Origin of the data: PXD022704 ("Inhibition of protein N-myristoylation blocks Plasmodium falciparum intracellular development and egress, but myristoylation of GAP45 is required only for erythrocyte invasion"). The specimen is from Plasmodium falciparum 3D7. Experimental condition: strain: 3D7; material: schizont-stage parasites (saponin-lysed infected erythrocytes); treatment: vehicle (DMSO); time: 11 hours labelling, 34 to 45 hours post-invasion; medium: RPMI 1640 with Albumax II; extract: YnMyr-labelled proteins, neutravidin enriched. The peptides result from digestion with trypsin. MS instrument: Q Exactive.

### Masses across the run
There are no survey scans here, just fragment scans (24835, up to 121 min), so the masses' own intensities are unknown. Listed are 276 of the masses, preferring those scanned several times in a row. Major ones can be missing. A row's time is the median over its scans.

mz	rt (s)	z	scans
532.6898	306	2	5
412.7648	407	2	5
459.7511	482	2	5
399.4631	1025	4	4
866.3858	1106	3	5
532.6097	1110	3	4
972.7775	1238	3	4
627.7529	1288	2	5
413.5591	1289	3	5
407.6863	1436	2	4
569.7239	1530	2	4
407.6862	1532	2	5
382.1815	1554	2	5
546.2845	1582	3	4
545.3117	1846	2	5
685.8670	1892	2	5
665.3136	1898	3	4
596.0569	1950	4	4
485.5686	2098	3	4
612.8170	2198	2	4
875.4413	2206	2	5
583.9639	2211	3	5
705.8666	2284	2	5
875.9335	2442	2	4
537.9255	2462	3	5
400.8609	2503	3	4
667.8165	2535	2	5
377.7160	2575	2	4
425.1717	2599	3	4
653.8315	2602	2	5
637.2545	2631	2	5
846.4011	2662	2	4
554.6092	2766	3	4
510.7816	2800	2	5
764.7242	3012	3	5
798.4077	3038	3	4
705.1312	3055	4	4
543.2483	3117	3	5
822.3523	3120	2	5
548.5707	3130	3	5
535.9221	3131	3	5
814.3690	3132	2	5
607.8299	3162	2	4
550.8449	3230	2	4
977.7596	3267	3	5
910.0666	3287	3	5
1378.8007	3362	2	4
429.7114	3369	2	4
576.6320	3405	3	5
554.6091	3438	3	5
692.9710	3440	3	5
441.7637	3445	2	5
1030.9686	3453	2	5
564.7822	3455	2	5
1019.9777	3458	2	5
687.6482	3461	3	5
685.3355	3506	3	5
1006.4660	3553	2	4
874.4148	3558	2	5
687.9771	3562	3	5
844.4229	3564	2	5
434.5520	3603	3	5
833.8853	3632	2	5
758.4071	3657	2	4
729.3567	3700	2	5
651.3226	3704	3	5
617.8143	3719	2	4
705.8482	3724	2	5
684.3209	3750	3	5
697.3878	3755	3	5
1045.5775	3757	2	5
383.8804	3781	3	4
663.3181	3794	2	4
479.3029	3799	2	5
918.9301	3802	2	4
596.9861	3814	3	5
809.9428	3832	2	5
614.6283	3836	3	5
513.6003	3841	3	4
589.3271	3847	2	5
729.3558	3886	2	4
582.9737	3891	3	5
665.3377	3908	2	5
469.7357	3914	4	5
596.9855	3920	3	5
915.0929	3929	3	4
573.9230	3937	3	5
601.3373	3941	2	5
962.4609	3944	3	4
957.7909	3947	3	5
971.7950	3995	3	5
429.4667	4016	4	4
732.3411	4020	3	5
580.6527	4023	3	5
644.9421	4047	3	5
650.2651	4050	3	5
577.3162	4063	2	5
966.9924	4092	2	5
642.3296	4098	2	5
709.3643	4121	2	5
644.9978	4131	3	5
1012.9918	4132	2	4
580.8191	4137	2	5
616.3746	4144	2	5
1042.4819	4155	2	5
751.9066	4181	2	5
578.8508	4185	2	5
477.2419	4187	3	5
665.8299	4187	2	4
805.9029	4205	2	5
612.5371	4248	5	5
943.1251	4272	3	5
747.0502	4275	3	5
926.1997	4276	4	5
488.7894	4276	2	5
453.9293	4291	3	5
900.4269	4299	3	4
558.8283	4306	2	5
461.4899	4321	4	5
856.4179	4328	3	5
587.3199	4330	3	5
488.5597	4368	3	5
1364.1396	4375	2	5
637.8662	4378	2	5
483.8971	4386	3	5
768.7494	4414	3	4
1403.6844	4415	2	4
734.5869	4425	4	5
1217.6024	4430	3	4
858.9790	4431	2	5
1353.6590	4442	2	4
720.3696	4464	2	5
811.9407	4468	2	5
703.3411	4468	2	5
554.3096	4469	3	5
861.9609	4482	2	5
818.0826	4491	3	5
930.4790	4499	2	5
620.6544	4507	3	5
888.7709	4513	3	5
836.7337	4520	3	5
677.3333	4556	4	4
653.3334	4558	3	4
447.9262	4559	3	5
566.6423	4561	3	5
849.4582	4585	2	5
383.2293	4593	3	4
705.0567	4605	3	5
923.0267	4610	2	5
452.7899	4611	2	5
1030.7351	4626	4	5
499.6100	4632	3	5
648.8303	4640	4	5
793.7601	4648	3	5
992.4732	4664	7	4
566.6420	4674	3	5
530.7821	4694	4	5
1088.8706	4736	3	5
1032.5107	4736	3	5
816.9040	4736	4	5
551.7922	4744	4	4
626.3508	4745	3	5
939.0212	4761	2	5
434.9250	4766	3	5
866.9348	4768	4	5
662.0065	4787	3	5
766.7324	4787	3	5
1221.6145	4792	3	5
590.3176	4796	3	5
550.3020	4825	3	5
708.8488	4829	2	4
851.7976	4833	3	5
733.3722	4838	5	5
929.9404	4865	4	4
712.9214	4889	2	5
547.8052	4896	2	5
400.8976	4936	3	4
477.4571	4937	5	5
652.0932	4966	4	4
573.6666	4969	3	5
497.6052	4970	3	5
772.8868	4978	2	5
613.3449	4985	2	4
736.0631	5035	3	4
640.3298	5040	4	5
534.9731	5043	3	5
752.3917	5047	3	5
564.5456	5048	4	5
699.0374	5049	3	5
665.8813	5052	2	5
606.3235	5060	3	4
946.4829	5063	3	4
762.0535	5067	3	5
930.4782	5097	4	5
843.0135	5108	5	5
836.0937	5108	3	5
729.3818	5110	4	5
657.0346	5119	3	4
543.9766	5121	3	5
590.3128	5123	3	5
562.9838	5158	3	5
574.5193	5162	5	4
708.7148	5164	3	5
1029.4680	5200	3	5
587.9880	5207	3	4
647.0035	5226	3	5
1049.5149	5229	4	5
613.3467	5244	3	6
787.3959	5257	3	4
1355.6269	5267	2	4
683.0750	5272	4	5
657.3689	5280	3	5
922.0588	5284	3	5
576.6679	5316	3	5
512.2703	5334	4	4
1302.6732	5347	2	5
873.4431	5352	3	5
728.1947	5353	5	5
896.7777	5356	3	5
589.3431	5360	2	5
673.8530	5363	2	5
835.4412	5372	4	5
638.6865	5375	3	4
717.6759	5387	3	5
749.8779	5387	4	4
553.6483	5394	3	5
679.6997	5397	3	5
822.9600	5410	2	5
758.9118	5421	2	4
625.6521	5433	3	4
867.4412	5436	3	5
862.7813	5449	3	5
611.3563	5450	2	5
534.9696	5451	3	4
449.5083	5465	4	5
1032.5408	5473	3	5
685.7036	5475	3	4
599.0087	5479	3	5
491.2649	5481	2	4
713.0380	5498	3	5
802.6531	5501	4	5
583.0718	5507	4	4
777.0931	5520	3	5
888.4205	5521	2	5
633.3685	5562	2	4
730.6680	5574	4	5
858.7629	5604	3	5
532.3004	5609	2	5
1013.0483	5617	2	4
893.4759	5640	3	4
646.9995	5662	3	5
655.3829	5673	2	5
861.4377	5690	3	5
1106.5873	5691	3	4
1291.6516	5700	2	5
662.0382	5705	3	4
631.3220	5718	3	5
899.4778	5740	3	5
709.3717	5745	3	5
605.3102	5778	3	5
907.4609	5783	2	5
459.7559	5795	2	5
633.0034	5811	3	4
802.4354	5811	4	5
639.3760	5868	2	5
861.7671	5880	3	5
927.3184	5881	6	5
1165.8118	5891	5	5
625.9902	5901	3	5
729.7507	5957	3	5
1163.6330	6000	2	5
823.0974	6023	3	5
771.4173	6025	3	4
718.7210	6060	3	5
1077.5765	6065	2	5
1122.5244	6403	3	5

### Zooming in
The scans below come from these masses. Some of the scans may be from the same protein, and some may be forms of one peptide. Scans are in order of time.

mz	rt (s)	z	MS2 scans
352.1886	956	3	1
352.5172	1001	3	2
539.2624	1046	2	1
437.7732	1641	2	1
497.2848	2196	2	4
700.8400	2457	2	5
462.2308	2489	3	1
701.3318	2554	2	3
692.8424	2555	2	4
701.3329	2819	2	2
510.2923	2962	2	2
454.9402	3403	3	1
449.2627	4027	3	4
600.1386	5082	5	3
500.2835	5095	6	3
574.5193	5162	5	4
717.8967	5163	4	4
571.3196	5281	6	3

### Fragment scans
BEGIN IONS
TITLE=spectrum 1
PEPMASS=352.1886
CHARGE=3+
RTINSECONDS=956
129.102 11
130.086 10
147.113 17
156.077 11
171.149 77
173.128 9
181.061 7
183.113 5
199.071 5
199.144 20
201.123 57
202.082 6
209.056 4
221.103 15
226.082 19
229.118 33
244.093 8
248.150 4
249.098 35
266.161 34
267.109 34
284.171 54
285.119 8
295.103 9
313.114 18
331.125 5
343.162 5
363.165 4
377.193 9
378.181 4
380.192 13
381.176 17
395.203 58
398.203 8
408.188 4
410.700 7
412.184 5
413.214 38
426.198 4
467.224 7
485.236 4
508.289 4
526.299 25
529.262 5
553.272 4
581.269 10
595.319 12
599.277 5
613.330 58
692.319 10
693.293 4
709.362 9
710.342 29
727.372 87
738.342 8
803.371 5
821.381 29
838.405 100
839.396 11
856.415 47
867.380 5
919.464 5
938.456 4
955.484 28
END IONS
What each peak is: 838.405: y7-H2O, 727.372: y6, 171.149: a2, 395.203: y3-H2O, 613.330: y5, 201.123: internal-SI, 284.171: y2, 856.415: y7, 413.214: y3, 249.098: internal-EH-H2O, 267.109: internal-EH, 266.161: y2-H2O, 229.118: internal-VE, 710.342: y6-NH3, 955.484: y8, 526.299: y4, 199.144: b2, 226.082: internal-EN-H2O, 313.114: internal-ENS-H2O, 147.113: y1, 380.192: internal-IEH, 595.319: y5-H2O, 839.396: y7-NH3, 129.102: y1-H2O, 130.086: y1-NH3, 173.128: internal-SI-CO, 709.362: y6-H2O, 244.093: internal-EN, 467.224: internal-SIEH, 202.082: internal-NS, 529.262: b5, 343.162: internal-VEN, 183.113: internal-SI-H2O, 331.125: internal-ENS, 508.289: y4-H2O, 938.456: y8-NH3
Sequence: VVENSIEHK [0.99]

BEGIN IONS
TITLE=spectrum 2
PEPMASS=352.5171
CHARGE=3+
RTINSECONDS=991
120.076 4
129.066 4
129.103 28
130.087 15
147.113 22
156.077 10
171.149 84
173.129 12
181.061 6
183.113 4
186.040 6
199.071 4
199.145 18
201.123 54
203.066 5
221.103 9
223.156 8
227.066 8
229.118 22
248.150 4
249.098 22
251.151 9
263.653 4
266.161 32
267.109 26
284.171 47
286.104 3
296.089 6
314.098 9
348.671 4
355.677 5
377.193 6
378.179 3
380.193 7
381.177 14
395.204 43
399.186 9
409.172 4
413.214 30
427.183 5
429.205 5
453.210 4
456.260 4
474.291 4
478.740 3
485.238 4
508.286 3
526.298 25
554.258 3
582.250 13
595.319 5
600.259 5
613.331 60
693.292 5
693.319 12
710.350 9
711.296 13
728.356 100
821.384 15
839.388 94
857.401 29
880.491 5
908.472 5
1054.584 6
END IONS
Compared with scan 1, the neutral mass is about 0.99 Da heavier. Shared peaks include that scan's b2, y1, y2, y3, y4 and y5. Shifted by that mass: that scan's y6 to 728.356, y7 to 857.401.
What each peak is: 728.356: y6, 839.388: y7-H2O, 171.149: a2, 613.331: y5, 201.123: internal-SI, 284.171: y2, 395.204: y3-H2O, 266.161: y2-H2O, 413.214: y3, 857.401: y7, 129.103: y1-H2O, 267.109: internal-EH, 526.298: y4, 249.098: internal-EH-H2O, 147.113: y1, 229.118: internal-VE, 199.145: b2, 130.087: y1-NH3, 173.129: internal-SI-CO, 710.350: y6-H2O, 380.193: internal-IEH, 429.205: y7++, 355.677: y6-H2O++, 595.319: y5-H2O, 203.066: internal-N[Deamidated]S, 183.113: internal-SI-H2O, 263.653: y4++, 478.740: y8++, 508.286: y4-H2O
Sequence: VVEN[Deamidated]SIEHK [0.99]

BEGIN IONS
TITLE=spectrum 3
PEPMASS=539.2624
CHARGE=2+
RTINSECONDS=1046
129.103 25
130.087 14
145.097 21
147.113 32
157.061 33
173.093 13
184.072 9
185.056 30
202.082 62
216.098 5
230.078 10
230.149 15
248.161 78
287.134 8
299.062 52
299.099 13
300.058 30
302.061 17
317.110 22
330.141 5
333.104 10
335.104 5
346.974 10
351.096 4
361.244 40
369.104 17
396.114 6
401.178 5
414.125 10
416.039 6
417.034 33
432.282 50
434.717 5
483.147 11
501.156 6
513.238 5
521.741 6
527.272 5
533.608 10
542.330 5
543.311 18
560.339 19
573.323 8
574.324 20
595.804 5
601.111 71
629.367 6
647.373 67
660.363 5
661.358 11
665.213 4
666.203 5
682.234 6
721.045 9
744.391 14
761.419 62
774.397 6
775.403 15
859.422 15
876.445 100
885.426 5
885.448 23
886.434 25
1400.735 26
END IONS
What each peak is: 876.445: y8, 248.161: y2, 647.373: y6, 761.419: y7, 202.082: b2, 432.282: y4, 361.244: y3, 147.113: y1, 185.056: b2-NH3, 129.103: y1-H2O, 317.110: b3, 560.339: y5, 543.311: y5-NH3, 230.149: y2-H2O, 859.422: y8-NH3, 744.391: y7-NH3, 130.087: y1-NH3, 299.099: b3-H2O, 230.078: internal-ND, 414.125: b4-NH3, 184.072: b2-H2O, 287.134: internal-SQA, 629.367: y6-H2O, 501.156: b5-NH3, 542.330: y5-H2O, 330.141: internal-NSQ, 401.178: internal-NSQA, 216.098: internal-SQ
Sequence: SNDNSQALTK [0.99]

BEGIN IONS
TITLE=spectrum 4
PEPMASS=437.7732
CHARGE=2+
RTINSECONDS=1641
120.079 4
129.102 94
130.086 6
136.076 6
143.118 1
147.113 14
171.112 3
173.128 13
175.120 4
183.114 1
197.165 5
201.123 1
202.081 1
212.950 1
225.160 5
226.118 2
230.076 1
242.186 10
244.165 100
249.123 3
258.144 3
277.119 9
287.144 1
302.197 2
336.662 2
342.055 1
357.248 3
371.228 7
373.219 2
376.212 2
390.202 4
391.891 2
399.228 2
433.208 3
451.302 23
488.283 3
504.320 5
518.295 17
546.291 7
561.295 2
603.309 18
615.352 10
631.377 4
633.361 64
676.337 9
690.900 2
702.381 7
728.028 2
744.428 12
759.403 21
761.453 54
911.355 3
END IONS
What each peak is: 244.165: y2, 129.102: y1-H2O, 633.361: y5, 761.453: y6, 518.295: b4, 147.113: y1, 744.428: y6-NH3, 615.352: y5-H2O, 242.186: b2, 277.119: internal-EF, 371.228: b3, 130.086: y1-NH3, 225.160: b2-NH3, 504.320: y4, 631.377: b5, 390.202: internal-EFI, 120.079: F immonium, 357.248: y3, 258.144: internal-KE, 249.123: internal-EF-CO
Sequence: LKEFIPK [0.99]

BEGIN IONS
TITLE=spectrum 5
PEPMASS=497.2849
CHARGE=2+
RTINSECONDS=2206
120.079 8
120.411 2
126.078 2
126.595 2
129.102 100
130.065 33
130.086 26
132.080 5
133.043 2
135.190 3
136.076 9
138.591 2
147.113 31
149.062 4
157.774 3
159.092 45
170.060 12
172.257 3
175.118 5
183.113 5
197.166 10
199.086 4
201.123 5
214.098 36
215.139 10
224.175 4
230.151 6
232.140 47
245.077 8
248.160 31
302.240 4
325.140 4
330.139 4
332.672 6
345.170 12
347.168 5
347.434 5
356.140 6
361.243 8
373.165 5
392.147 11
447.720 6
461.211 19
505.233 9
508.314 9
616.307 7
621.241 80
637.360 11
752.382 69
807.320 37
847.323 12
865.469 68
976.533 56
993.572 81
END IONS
What each peak is: 129.102: y1-H2O, 752.382: y6, 865.469: y7, 248.160: y2, 147.113: y1, 130.086: y1-NH3, 637.360: y5, 392.147: internal-DEF, 505.233: internal-LDEF, 508.314: y4, 120.079: F immonium, 361.243: y3, 616.307: b5-NH3, 230.151: y2-H2O, 224.175: b2-H2O
Sequence: KLDEFLTK [0.99]
Looks chimeric with: WWC[Carbamidomethyl]NDGR (2+, m/z 497.20): 175.118: y1, 232.140: y2, 347.168: y3, 373.165: b2, 461.211: y4, 621.241: y5, 807.320: y6

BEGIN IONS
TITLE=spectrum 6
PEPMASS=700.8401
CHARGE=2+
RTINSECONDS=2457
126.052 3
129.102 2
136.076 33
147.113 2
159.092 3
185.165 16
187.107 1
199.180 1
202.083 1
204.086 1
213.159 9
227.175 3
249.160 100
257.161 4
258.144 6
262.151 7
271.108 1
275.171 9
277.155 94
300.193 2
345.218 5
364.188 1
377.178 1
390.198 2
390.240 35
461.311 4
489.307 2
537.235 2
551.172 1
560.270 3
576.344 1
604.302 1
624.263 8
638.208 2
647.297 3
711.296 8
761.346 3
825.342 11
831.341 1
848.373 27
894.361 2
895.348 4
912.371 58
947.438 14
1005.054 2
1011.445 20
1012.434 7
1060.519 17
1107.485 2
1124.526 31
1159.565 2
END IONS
What each peak is: 249.160: a2, 277.155: b2, 912.371: y8, 390.240: b3, 136.076: Y immonium, 1124.526: y10, 848.373: y8-CH4SO, 1011.445: y9, 185.165: internal-LV-CO, 947.438: y9-CH4SO, 825.342: y7, 275.171: y2, 213.159: internal-LV, 624.263: y5, 711.296: y6, 258.144: y2-NH3, 895.348: y8-NH3, 461.311: a4, 257.161: y2-H2O, 647.297: y6-CH4SO, 761.346: y7-CH4SO, 560.270: y5-CH4SO, 227.175: internal-IL, 390.198: y3, 129.102: y1-H2O, 894.361: y8-H2O, 537.235: y4, 300.193: internal-LVS, 489.307: b4, 1107.485: y10-NH3, 147.113: y1, 576.344: b5, 199.180: internal-IL-CO, 187.107: internal-VS, 202.083: internal-SN
Sequence: YILVSNSSM[Oxidation]DQK [0.99]

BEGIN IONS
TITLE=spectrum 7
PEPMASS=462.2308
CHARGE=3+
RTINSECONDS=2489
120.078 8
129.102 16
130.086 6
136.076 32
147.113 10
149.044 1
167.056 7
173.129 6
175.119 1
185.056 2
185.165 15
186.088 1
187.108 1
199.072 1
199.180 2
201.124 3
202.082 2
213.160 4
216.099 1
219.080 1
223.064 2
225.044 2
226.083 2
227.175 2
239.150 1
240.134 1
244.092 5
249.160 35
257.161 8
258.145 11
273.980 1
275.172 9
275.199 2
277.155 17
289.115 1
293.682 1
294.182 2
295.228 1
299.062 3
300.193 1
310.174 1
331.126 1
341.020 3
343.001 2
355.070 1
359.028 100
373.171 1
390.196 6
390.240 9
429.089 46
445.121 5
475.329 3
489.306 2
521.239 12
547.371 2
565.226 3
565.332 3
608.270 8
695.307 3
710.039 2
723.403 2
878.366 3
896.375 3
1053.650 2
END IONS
Against scan 6, the neutral mass is about 16.00 Da lighter. The peaks in common include that scan's b2, b3, b4, y1, y2 and y3. Shifted by that mass: that scan's y4 to 521.239, y5 to 608.270, y6 to 695.307, y8 to 896.375.
What each peak is: 249.160: a2, 136.076: Y immonium, 277.155: b2, 129.102: y1-H2O, 521.239: y4, 258.145: y2-NH3, 147.113: y1, 275.172: y2, 390.240: b3, 257.161: y2-H2O, 608.270: y5, 130.086: y1-NH3, 390.196: y3, 896.375: y8, 695.307: y6, 878.366: y8-H2O, 489.306: b4, 373.171: y3-NH3, 300.193: internal-LVS, 289.115: internal-SNS
Sequence: YILVSNSSMDQK [0.99]

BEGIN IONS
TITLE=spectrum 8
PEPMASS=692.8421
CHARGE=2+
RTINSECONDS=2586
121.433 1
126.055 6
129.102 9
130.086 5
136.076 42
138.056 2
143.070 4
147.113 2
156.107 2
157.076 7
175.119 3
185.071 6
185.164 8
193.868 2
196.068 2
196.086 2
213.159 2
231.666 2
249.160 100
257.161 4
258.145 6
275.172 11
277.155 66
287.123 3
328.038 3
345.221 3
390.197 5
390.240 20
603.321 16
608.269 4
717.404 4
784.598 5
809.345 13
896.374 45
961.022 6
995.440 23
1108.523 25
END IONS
The same neutral mass as scan 7, at another charge, but 2 min later. The peaks in common include that scan's b2, b3, y1, y2, y3, y5 and y8.
What each peak is: 249.160: a2, 277.155: b2, 896.374: y8, 136.076: Y immonium, 1108.523: y10, 995.440: y9, 390.240: b3, 809.345: y7, 275.172: y2, 129.102: y1-H2O, 185.164: internal-LV-CO, 258.145: y2-NH3, 390.197: y3, 130.086: y1-NH3, 608.269: y5, 257.161: y2-H2O, 213.159: internal-LV, 147.113: y1
Sequence: YILVSNSSMDQK [0.99]

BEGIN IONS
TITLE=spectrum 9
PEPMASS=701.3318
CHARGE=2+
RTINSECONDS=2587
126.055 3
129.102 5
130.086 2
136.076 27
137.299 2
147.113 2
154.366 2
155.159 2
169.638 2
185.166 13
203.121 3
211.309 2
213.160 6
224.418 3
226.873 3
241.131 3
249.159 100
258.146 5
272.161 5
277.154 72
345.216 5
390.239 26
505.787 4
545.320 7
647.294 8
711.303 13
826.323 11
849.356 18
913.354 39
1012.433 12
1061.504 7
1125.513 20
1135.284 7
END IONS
Compared with scan 6, this peptide measures about 0.98 Da heavier. Recurring here: that scan's b2, b3, y1 and y6. Moved by the same mass: scan 6's y7 to 826.323, y8 to 913.354, y9 to 1012.433, y10 to 1125.513.
What each peak is: 249.159: a2, 277.154: b2, 913.354: y8, 136.076: Y immonium, 390.239: b3, 1125.513: y10, 849.356: y8-CH4SO, 711.303: y6, 185.166: internal-LV-CO, 1012.433: y9, 826.323: y7, 213.160: internal-LV, 258.146: y2-NH3, 129.102: y1-H2O, 130.086: y1-NH3, 147.113: y1
Sequence: YILVSN[Deamidated]SSM[Oxidation]DQK [0.98]

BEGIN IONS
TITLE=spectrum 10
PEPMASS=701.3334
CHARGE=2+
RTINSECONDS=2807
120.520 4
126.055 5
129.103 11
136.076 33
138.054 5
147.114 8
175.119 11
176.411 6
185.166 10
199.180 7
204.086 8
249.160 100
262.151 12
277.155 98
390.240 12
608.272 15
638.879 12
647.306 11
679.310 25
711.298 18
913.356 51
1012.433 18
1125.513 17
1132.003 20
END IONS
Same precursor as scan 9, but 4 min later. Recurring here: scan 9's b2, b3, y1, y6, y8, y9 and y10.
What each peak is: 249.160: a2, 277.155: b2, 913.356: y8, 136.076: Y immonium, 711.298: y6, 1012.433: y9, 1125.513: y10, 390.240: b3, 129.103: y1-H2O, 647.306: y6-CH4SO, 147.114: y1
Sequence: YILVSN[Deamidated]SSM[Oxidation]DQK [0.80]

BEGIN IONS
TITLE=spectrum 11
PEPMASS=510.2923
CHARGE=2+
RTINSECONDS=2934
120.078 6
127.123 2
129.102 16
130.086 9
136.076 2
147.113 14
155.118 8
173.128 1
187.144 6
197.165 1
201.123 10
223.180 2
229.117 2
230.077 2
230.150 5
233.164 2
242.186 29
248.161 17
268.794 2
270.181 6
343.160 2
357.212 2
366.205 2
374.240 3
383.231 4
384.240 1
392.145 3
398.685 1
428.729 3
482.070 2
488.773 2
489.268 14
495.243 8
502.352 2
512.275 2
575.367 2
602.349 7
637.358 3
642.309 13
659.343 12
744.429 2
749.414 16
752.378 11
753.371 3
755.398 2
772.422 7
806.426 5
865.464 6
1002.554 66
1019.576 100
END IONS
Against scan 5, this peptide measures about 26.01 Da heavier. Recurring here: scan 5's y1, y2, y5, y6 and y7.
What each peak is: 1019.576: prec, 248.161: y2, 129.102: y1-H2O, 147.113: y1, 642.309: b5-NH3, 659.343: b5, 752.378: y6, 130.086: y1-NH3, 155.118: b1, 495.243: b4-NH3, 772.422: b6, 120.078: F immonium, 865.464: y7, 230.150: y2-H2O, 383.231: b3, 637.358: y5, 392.145: internal-DEF, 428.729: b7-NH3++, 755.398: b6-NH3, 744.429: a6, 127.123: a1, 512.275: b4, 366.205: b3-NH3
Sequence: [Delta:H(2)C(2)]-KLDEFLTK [0.90]

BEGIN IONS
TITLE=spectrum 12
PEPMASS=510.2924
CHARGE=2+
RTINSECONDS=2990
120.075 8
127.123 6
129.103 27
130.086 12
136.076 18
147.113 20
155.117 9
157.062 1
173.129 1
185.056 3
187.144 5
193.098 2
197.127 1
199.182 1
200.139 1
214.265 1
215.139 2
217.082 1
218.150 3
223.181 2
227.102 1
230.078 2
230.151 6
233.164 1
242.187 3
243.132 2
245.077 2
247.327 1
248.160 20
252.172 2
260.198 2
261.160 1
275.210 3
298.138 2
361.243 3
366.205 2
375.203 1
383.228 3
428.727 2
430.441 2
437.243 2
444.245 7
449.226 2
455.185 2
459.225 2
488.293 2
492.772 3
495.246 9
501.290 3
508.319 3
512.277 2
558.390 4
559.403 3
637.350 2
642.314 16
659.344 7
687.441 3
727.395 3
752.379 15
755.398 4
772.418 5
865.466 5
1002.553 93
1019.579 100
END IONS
Same precursor as scan 11. Recurring here: scan 11's b4, b5, b6, y1, y2, y5, y6 and y7.
What each peak is: 1019.579: prec, 129.103: y1-H2O, 248.160: y2, 147.113: y1, 642.314: b5-NH3, 752.379: y6, 130.086: y1-NH3, 155.117: b1, 495.246: b4-NH3, 659.344: b5, 230.151: y2-H2O, 127.123: a1, 865.466: y7, 772.418: b6, 755.398: b6-NH3, 383.228: b3, 508.319: y4, 361.243: y3, 501.290: prec-H2O++, 512.277: b4, 366.205: b3-NH3, 637.350: y5, 437.243: b7++, 428.727: b7-NH3++
Sequence: [Delta:H(2)C(2)]-KLDEFLTK [0.90]

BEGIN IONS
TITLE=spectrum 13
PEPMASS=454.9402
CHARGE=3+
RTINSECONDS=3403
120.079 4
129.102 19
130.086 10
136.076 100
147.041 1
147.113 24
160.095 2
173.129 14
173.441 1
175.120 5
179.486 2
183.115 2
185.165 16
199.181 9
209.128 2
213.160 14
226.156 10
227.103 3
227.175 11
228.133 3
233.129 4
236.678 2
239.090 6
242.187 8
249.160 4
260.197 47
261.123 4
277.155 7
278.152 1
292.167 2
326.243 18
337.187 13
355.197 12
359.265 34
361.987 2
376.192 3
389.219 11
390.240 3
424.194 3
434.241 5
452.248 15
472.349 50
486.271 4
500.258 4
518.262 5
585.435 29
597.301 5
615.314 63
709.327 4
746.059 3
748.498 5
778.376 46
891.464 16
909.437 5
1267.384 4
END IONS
What each peak is: 136.076: Y immonium, 615.314: b5, 472.349: y4, 260.197: y2, 778.376: b6, 359.265: y3, 585.435: y5, 147.113: y1, 129.102: y1-H2O, 326.243: internal-LIV, 185.165: internal-IV-CO, 891.464: b7, 452.248: b4, 213.160: internal-IV, 337.187: b3-H2O, 355.197: b3, 227.175: internal-LI, 226.156: b2, 130.086: y1-NH3, 199.181: internal-LI-CO, 242.187: y2-H2O, 277.155: internal-YL, 597.301: b5-H2O, 434.241: b4-H2O, 748.498: y6, 233.129: internal-PY-CO, 261.123: internal-PY, 249.160: internal-YL-CO, 390.240: internal-YLI, 227.103: internal-PE, 209.128: b2-NH3, 236.678: y4++
Sequence: KPEPYYLIVLK [0.99]

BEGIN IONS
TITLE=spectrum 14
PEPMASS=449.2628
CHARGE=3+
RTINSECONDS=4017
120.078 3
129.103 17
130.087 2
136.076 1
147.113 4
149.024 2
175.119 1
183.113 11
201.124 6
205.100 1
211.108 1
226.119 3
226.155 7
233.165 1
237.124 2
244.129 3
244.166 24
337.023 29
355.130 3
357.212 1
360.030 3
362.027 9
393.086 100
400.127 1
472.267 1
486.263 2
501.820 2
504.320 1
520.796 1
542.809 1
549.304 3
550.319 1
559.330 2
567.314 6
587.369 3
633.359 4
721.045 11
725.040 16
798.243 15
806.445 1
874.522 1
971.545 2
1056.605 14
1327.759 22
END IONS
Compared with scan 4, this peptide measures about 471.23 Da heavier. The peaks in common include that scan's y1, y2, y4 and y5.
What each peak is: 244.166: y2, 129.103: y1-H2O, 226.155: y2-H2O, 567.314: b5-H2O, 201.124: a2, 147.113: y1, 633.359: y5, 120.078: F immonium, 486.263: b8-H2O++, 130.087: y1-NH3, 559.330: y9++, 501.820: y8++, 211.108: b2-H2O, 874.522: y7, 357.212: b6++, 550.319: y9-H2O++, 542.809: b9-H2O++, 504.320: y4
Sequence: EVDKLKEFIPK [0.99]

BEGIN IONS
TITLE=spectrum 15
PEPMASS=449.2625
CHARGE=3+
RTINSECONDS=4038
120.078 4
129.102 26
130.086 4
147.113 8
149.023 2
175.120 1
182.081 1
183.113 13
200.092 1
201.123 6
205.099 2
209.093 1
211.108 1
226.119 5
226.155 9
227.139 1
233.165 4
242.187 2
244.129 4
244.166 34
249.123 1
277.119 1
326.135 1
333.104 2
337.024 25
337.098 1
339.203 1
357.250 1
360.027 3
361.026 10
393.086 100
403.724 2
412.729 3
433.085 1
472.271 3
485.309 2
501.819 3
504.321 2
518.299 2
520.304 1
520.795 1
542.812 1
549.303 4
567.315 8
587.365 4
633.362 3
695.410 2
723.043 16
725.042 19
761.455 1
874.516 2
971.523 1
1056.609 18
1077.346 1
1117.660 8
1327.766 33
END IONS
Same precursor as scan 14 and at about the same time. Recurring here: that scan's y1, y2, y4, y5 and y8++.
What each peak is: 244.166: y2, 129.102: y1-H2O, 226.155: y2-H2O, 147.113: y1, 567.315: b5-H2O, 1117.660: y9, 201.123: a2, 120.078: F immonium, 130.086: y1-NH3, 412.729: b7-H2O++, 501.819: y8++, 633.362: y5, 504.321: y4, 485.309: internal-DKLK, 695.410: b6-H2O, 518.299: internal-LKEF, 211.108: b2-H2O, 227.139: y2-NH3, 357.250: y3, 761.455: y6, 971.523: b8-H2O, 326.135: b3-H2O, 542.812: b9-H2O++
Sequence: EVDKLKEFIPK [0.99]

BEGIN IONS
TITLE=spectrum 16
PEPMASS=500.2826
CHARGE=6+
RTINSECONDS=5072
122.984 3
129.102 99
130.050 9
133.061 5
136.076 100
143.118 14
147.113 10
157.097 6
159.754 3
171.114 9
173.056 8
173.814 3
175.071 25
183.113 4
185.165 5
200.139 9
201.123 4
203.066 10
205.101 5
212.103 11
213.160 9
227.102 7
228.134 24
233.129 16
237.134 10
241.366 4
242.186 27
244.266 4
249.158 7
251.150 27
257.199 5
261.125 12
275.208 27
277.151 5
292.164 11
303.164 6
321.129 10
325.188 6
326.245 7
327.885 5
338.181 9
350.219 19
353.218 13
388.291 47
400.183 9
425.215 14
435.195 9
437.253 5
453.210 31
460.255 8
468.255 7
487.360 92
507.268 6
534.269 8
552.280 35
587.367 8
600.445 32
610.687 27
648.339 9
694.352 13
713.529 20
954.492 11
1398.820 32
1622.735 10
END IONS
What each peak is: 136.076: Y immonium, 129.102: y1-H2O, 487.360: y4, 388.291: y3, 552.280: b5, 600.445: y5, 453.210: b4, 242.186: internal-LK, 610.687: y15+++, 275.208: y2, 251.150: internal-IH, 175.071: a2, 228.134: internal-NI, 713.529: y6, 350.219: internal-IHV, 233.129: internal-PY-CO, 425.215: a4, 694.352: internal-PQNKPE, 261.125: internal-PY, 212.103: internal-PN, 292.164: internal-YK, 147.113: y1, 203.066: b2, 237.134: internal-HV, 200.139: internal-NI-CO, 338.181: internal-SIH, 213.160: internal-IV, 435.195: b4-H2O, 534.269: b5-H2O, 227.102: internal-PE, 468.255: internal-KPQN, 326.245: internal-LIV, 325.188: internal-PNI, 437.253: internal-SIHV, 257.199: y2-H2O, 185.165: internal-IV-CO, 201.123: internal-SI, 183.113: internal-SI-H2O
Sequence: DSIHVPNIYKPQNKPEPYYLIVLKK [0.90]

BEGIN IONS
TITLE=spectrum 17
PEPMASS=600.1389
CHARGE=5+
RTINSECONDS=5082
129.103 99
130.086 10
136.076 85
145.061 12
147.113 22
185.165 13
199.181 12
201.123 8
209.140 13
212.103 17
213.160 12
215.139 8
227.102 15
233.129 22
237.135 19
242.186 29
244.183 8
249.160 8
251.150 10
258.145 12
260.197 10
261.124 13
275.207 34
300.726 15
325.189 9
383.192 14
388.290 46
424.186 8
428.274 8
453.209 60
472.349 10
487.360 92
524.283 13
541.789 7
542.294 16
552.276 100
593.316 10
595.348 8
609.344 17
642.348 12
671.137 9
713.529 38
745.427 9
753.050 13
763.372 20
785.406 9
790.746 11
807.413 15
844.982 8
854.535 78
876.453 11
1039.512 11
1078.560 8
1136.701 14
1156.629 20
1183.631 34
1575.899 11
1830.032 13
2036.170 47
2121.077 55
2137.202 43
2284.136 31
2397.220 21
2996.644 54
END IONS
Same neutral mass as scan 16, at another charge and at about the same time. Shared peaks include that scan's b4, b5, y1, y2, y3, y4 and y6.
What each peak is: 552.276: b5, 129.103: y1-H2O, 487.360: y4, 136.076: Y immonium, 453.209: b4, 2121.077: b18, 2996.644: prec, 388.290: y3, 713.529: y6, 275.207: y2, 2284.136: b19, 242.186: internal-LK, 147.113: y1, 233.129: internal-PY-CO, 2397.220: b20, 763.372: b7, 237.135: internal-HV, 212.103: internal-PN, 300.726: y5++, 227.102: internal-PE, 1136.701: y9, 1830.032: y15, 261.124: internal-PY, 185.165: internal-IV-CO, 209.140: internal-HV-CO, 524.283: a5, 213.160: internal-IV, 1039.512: b9, 876.453: b8, 130.086: y1-NH3, 251.150: internal-IH, 325.189: internal-PNI, 745.427: y18+++, 201.123: internal-SI, 424.186: internal-PYY, 244.183: y4++
Sequence: DSIHVPNIYKPQNKPEPYYLIVLKK [0.99]

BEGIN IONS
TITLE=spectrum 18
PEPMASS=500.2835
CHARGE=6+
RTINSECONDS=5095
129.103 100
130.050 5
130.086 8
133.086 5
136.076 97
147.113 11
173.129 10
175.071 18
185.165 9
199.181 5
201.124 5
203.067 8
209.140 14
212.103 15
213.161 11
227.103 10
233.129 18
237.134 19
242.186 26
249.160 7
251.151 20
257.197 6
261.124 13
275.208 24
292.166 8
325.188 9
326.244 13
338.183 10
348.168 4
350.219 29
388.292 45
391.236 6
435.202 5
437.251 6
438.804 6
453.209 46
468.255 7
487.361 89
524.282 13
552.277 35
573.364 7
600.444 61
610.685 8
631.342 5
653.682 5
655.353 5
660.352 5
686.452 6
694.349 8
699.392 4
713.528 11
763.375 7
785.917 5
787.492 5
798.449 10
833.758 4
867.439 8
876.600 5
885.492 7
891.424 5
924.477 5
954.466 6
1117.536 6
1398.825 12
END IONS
The same neutral mass as scan 17, in a different charge state and at about the same time. The peaks in common include scan 17's b4, b5, b7, y1, y2, y3, y4 and y6.
What each peak is: 129.103: y1-H2O, 136.076: Y immonium, 487.361: y4, 600.444: y5, 453.209: b4, 388.292: y3, 552.277: b5, 350.219: internal-IHV, 242.186: internal-LK, 275.208: y2, 251.151: internal-IH, 237.134: internal-HV, 175.071: a2, 233.129: internal-PY-CO, 212.103: internal-PN, 209.140: internal-HV-CO, 524.282: a5, 326.244: internal-LIV, 261.124: internal-PY, 713.528: y6, 213.161: internal-IV, 147.113: y1, 227.103: internal-PE, 338.183: internal-SIH, 173.129: internal-SI-CO, 325.188: internal-PNI, 185.165: internal-IV-CO, 203.067: b2, 292.166: internal-YK, 694.349: internal-PQNKPE, 610.685: y15+++, 130.086: y1-NH3, 468.255: internal-KPQN, 763.375: b7, 257.197: y2-H2O, 438.804: y7++, 437.251: internal-SIHV, 435.202: b4-H2O, 876.600: y7, 201.124: internal-SI
Sequence: DSIHVPNIYKPQNKPEPYYLIVLKK [0.99]

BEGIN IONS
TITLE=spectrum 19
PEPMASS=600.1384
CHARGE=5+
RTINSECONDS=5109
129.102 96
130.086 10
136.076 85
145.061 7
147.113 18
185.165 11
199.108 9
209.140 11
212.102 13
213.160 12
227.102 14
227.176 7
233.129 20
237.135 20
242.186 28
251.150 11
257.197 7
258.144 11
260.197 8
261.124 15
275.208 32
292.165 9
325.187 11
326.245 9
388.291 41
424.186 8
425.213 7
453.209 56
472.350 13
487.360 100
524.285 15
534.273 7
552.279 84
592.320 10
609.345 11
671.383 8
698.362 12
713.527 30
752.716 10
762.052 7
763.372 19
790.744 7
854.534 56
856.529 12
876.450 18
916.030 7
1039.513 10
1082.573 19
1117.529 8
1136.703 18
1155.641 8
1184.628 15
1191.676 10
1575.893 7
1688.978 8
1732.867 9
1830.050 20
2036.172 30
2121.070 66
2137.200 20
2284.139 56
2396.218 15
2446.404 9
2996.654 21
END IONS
Same neutral mass as scan 18, in a different charge state and at about the same time. Recurring here: that scan's b4, b5, b7, y1, y2, y3, y4 and y6.
What each peak is: 487.360: y4, 129.102: y1-H2O, 136.076: Y immonium, 552.279: b5, 2121.070: b18, 453.209: b4, 2284.139: b19, 388.291: y3, 275.208: y2, 713.527: y6, 242.186: internal-LK, 2996.654: prec, 233.129: internal-PY-CO, 237.135: internal-HV, 1830.050: y15, 763.372: b7, 876.450: b8, 147.113: y1, 1136.703: y9, 261.124: internal-PY, 524.285: a5, 227.102: internal-PE, 212.102: internal-PN, 213.160: internal-IV, 251.150: internal-IH, 209.140: internal-HV-CO, 185.165: internal-IV-CO, 325.187: internal-PNI, 1039.513: b9, 130.086: y1-NH3, 326.245: internal-LIV, 199.108: internal-PE-CO, 292.165: internal-YK, 424.186: internal-PYY, 762.052: b19+++, 227.176: internal-LI, 425.213: a4, 257.197: y2-H2O
Sequence: DSIHVPNIYKPQNKPEPYYLIVLKK [0.99]

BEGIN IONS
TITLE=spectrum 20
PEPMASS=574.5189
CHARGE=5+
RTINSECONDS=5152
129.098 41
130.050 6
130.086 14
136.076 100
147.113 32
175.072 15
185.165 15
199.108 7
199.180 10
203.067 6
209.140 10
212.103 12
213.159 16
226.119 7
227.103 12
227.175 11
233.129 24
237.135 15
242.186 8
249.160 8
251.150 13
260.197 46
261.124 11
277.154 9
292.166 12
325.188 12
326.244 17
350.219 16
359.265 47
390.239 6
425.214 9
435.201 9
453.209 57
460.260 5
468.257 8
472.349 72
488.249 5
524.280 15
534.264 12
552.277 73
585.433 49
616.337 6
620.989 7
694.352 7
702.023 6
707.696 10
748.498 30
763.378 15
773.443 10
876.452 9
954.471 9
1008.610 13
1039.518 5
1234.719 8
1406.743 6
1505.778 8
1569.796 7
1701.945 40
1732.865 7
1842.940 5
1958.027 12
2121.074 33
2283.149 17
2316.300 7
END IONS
Compared with scan 16, this peptide measures about 128.09 Da lighter. Recurring here: scan 16's b2, b4, b5 and y1. Moved by the same mass: that scan's y3 to 260.197 (y2 here), y4 to 359.265 (y3 here), y5 to 472.349 (y4 here), y6 to 585.433 (y5 here).
What each peak is: 136.076: Y immonium, 552.277: b5, 472.349: y4, 453.209: b4, 585.433: y5, 359.265: y3, 260.197: y2, 1701.945: y14, 2121.074: b18, 147.113: y1, 748.498: y6, 233.129: internal-PY-CO, 326.244: internal-LIV, 350.219: internal-IHV, 213.159: internal-IV, 185.165: internal-IV-CO, 524.280: a5, 763.378: b7, 175.072: a2, 237.135: internal-HV, 130.086: y1-NH3, 1008.610: y8, 251.150: internal-IH, 1958.027: b17, 534.264: b5-H2O, 227.103: internal-PE, 212.103: internal-PN, 325.188: internal-PNI, 292.166: internal-YK, 227.175: internal-LI, 261.124: internal-PY, 199.180: internal-LI-CO, 209.140: internal-HV-CO, 707.696: b18+++, 277.154: internal-IY, 425.214: a4, 435.201: b4-H2O, 876.452: b8, 242.186: y2-H2O, 1234.719: y10, 249.160: internal-IY-CO, 468.257: internal-KPQN, 620.989: b16+++, 226.119: internal-PQ, 199.108: internal-PE-CO, 694.352: internal-PQNKPE, 390.239: internal-YLI, 203.067: b2, 1842.940: b16-H2O, 1039.518: b9, 488.249: internal-PNIY
Sequence: DSIHVPNIYKPQNKPEPYYLIVLK [0.99]

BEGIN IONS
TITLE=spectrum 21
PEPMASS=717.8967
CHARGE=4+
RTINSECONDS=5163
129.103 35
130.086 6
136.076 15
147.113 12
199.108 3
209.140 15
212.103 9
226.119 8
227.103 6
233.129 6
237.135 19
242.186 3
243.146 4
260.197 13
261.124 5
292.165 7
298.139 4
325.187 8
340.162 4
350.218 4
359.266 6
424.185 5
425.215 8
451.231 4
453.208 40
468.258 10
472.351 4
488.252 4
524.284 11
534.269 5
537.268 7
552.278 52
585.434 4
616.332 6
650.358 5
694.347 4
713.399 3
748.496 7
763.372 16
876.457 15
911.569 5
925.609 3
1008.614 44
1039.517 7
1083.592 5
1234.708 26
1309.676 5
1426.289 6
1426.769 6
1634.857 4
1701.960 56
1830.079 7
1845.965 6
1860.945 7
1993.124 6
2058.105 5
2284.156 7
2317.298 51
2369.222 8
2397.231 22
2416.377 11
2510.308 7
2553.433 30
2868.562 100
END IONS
Same neutral mass as scan 20, in a different charge state and at about the same time. Shared peaks include scan 20's y2, y3, y4, y5, y6, y8, y10 and y14.
What each peak is: 2868.562: prec, 1701.960: y14, 552.278: b5, 2317.298: y19, 1008.614: y8, 453.208: b4, 129.103: y1-H2O, 2553.433: y21, 1234.708: y10, 2397.231: b20, 237.135: internal-HV, 763.372: b7, 209.140: internal-HV-CO, 136.076: Y immonium, 876.457: b8, 260.197: y2, 147.113: y1, 2416.377: y20, 524.284: a5, 468.258: internal-KPQN, 212.103: internal-PN, 2369.222: a20, 325.187: internal-PNI, 226.119: internal-PQ, 425.215: a4, 2284.156: b19, 1860.945: b16, 2510.308: b21, 292.165: internal-YK, 537.268: internal-PYYL, 1830.079: y15, 748.496: y6, 1039.517: b9, 359.266: y3, 130.086: y1-NH3, 233.129: internal-PY-CO, 1993.124: y16, 227.103: internal-PE, 650.358: internal-PYYLI, 424.185: internal-PYY, 911.569: y7, 261.124: internal-PY, 534.269: b5-H2O, 488.252: internal-PNIY, 1634.857: b14, 340.162: internal-PQN, 585.434: y5, 243.146: internal-NK, 472.351: y4, 350.218: internal-IHV, 298.139: b3-H2O, 242.186: y2-H2O, 199.108: internal-PE-CO, 713.399: prec-H2O++++
Sequence: DSIHVPNIYKPQNKPEPYYLIVLK [0.99]

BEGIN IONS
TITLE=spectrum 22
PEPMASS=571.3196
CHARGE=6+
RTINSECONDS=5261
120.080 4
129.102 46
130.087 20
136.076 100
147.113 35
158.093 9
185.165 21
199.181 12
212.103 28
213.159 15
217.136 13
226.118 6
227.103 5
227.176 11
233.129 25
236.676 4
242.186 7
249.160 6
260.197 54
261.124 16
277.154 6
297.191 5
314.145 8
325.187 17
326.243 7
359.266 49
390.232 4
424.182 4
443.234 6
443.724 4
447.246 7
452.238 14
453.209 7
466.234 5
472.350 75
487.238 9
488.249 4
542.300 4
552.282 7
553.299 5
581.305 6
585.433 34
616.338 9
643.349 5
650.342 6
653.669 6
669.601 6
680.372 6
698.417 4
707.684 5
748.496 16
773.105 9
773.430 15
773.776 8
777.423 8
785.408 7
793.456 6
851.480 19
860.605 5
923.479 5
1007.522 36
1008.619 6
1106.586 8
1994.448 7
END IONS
Compared with scan 20, the neutral mass is about 554.32 Da heavier. Recurring here: that scan's y1, y2, y3, y4, y5, y6 and y8. Moved by the same mass: that scan's b4 to 1007.522 (b9 here), b5 to 1106.586 (b10 here).
What each peak is: 136.076: Y immonium, 472.350: y4, 260.197: y2, 359.266: y3, 129.102: y1-H2O, 1007.522: b9, 147.113: y1, 585.433: y5, 212.103: internal-PN, 233.129: internal-PY-CO, 185.165: internal-IV-CO, 130.087: y1-NH3, 851.480: y14++, 325.187: internal-PNI, 748.496: y6, 261.124: internal-PY, 213.159: internal-IV, 199.181: internal-LI-CO, 227.176: internal-LI, 158.093: a2, 773.105: y19+++, 314.145: b3, 1106.586: b10, 242.186: y2-H2O, 453.209: internal-DSIH, 326.243: internal-LIV, 226.118: internal-PQ, 277.154: internal-IY, 650.342: b12-H2O++, 1008.619: y8, 249.160: internal-IY-CO, 227.103: internal-PE, 553.299: internal-YYLI, 236.676: y4++, 488.249: internal-PNIY
Sequence: NAQLKDSIHVPNIYKPQNKPEPYYLIVLK [0.90]

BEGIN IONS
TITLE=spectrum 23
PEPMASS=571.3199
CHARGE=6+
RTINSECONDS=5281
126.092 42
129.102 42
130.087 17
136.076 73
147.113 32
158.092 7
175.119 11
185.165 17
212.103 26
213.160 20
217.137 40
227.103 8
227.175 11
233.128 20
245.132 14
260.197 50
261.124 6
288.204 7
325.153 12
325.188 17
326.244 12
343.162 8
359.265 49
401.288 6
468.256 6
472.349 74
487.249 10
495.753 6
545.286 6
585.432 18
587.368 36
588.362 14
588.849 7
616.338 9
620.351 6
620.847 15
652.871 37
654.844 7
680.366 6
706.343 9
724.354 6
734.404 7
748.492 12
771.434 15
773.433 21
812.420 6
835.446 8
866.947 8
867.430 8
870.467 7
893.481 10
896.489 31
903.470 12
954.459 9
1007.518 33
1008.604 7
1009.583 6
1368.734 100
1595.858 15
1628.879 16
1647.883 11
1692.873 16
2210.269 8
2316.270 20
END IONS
Same precursor as scan 22 and at about the same time. Recurring here: scan 22's b9, y1, y2, y3, y4, y5, y6 and y8.
What each peak is: 472.349: y4, 136.076: Y immonium, 260.197: y2, 359.265: y3, 129.102: y1-H2O, 1007.518: b9, 147.113: y1, 212.103: internal-PN, 233.128: internal-PY-CO, 213.160: internal-IV, 585.432: y5, 325.188: internal-PNI, 185.165: internal-IV-CO, 130.087: y1-NH3, 748.492: y6, 326.244: internal-LIV, 227.175: internal-LI, 227.103: internal-PE, 1008.604: y8, 158.092: a2, 870.467: b8, 495.753: b9-NH3++, 261.124: internal-PY, 545.286: b10-NH3++, 468.256: internal-KPQN
Sequence: NAQLKDSIHVPNIYKPQNKPEPYYLIVLK [0.90]

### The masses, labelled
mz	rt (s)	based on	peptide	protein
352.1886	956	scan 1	VVENSIEHK	MSP1
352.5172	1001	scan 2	VVEN[Deamidated]SIEHK	MSP1
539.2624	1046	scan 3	SNDNSQALTK	MSP1
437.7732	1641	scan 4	LKEFIPK	MSP1
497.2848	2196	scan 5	KLDEFLTK	MSP1
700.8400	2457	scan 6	YILVSNSSM[Oxidation]DQK	MSP1
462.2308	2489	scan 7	YILVSNSSMDQK	MSP1
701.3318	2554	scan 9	YILVSN[Deamidated]SSM[Oxidation]DQK	MSP1
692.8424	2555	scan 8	YILVSNSSMDQK	MSP1
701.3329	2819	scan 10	YILVSN[Deamidated]SSM[Oxidation]DQK (uncertain)	MSP1, if the peptide is right
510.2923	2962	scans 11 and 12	[Delta:H(2)C(2)]-KLDEFLTK	MSP1
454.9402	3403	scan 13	KPEPYYLIVLK	MSP1
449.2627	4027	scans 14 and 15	EVDKLKEFIPK	MSP1
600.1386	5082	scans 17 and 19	DSIHVPNIYKPQNKPEPYYLIVLKK	MSP1
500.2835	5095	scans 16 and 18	DSIHVPNIYKPQNKPEPYYLIVLKK	MSP1
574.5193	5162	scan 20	DSIHVPNIYKPQNKPEPYYLIVLK	MSP1
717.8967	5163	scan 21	DSIHVPNIYKPQNKPEPYYLIVLK	MSP1
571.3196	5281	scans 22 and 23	NAQLKDSIHVPNIYKPQNKPEPYYLIVLK	MSP1

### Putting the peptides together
- Scans 1, 2, 3, 4, 5, 6, 7, 8, 9, 11, 12, 13, 14, 15, 16, 17, 18, 19, 20, 21, 22 and 23: 10 peptides of Merozoite surface protein 1 (MSP1, Q8I0U8). These scans cover residues 660-700, 778-796, 802-809 and 816-827 of its 1720 residues. Scan 10 may belong here too.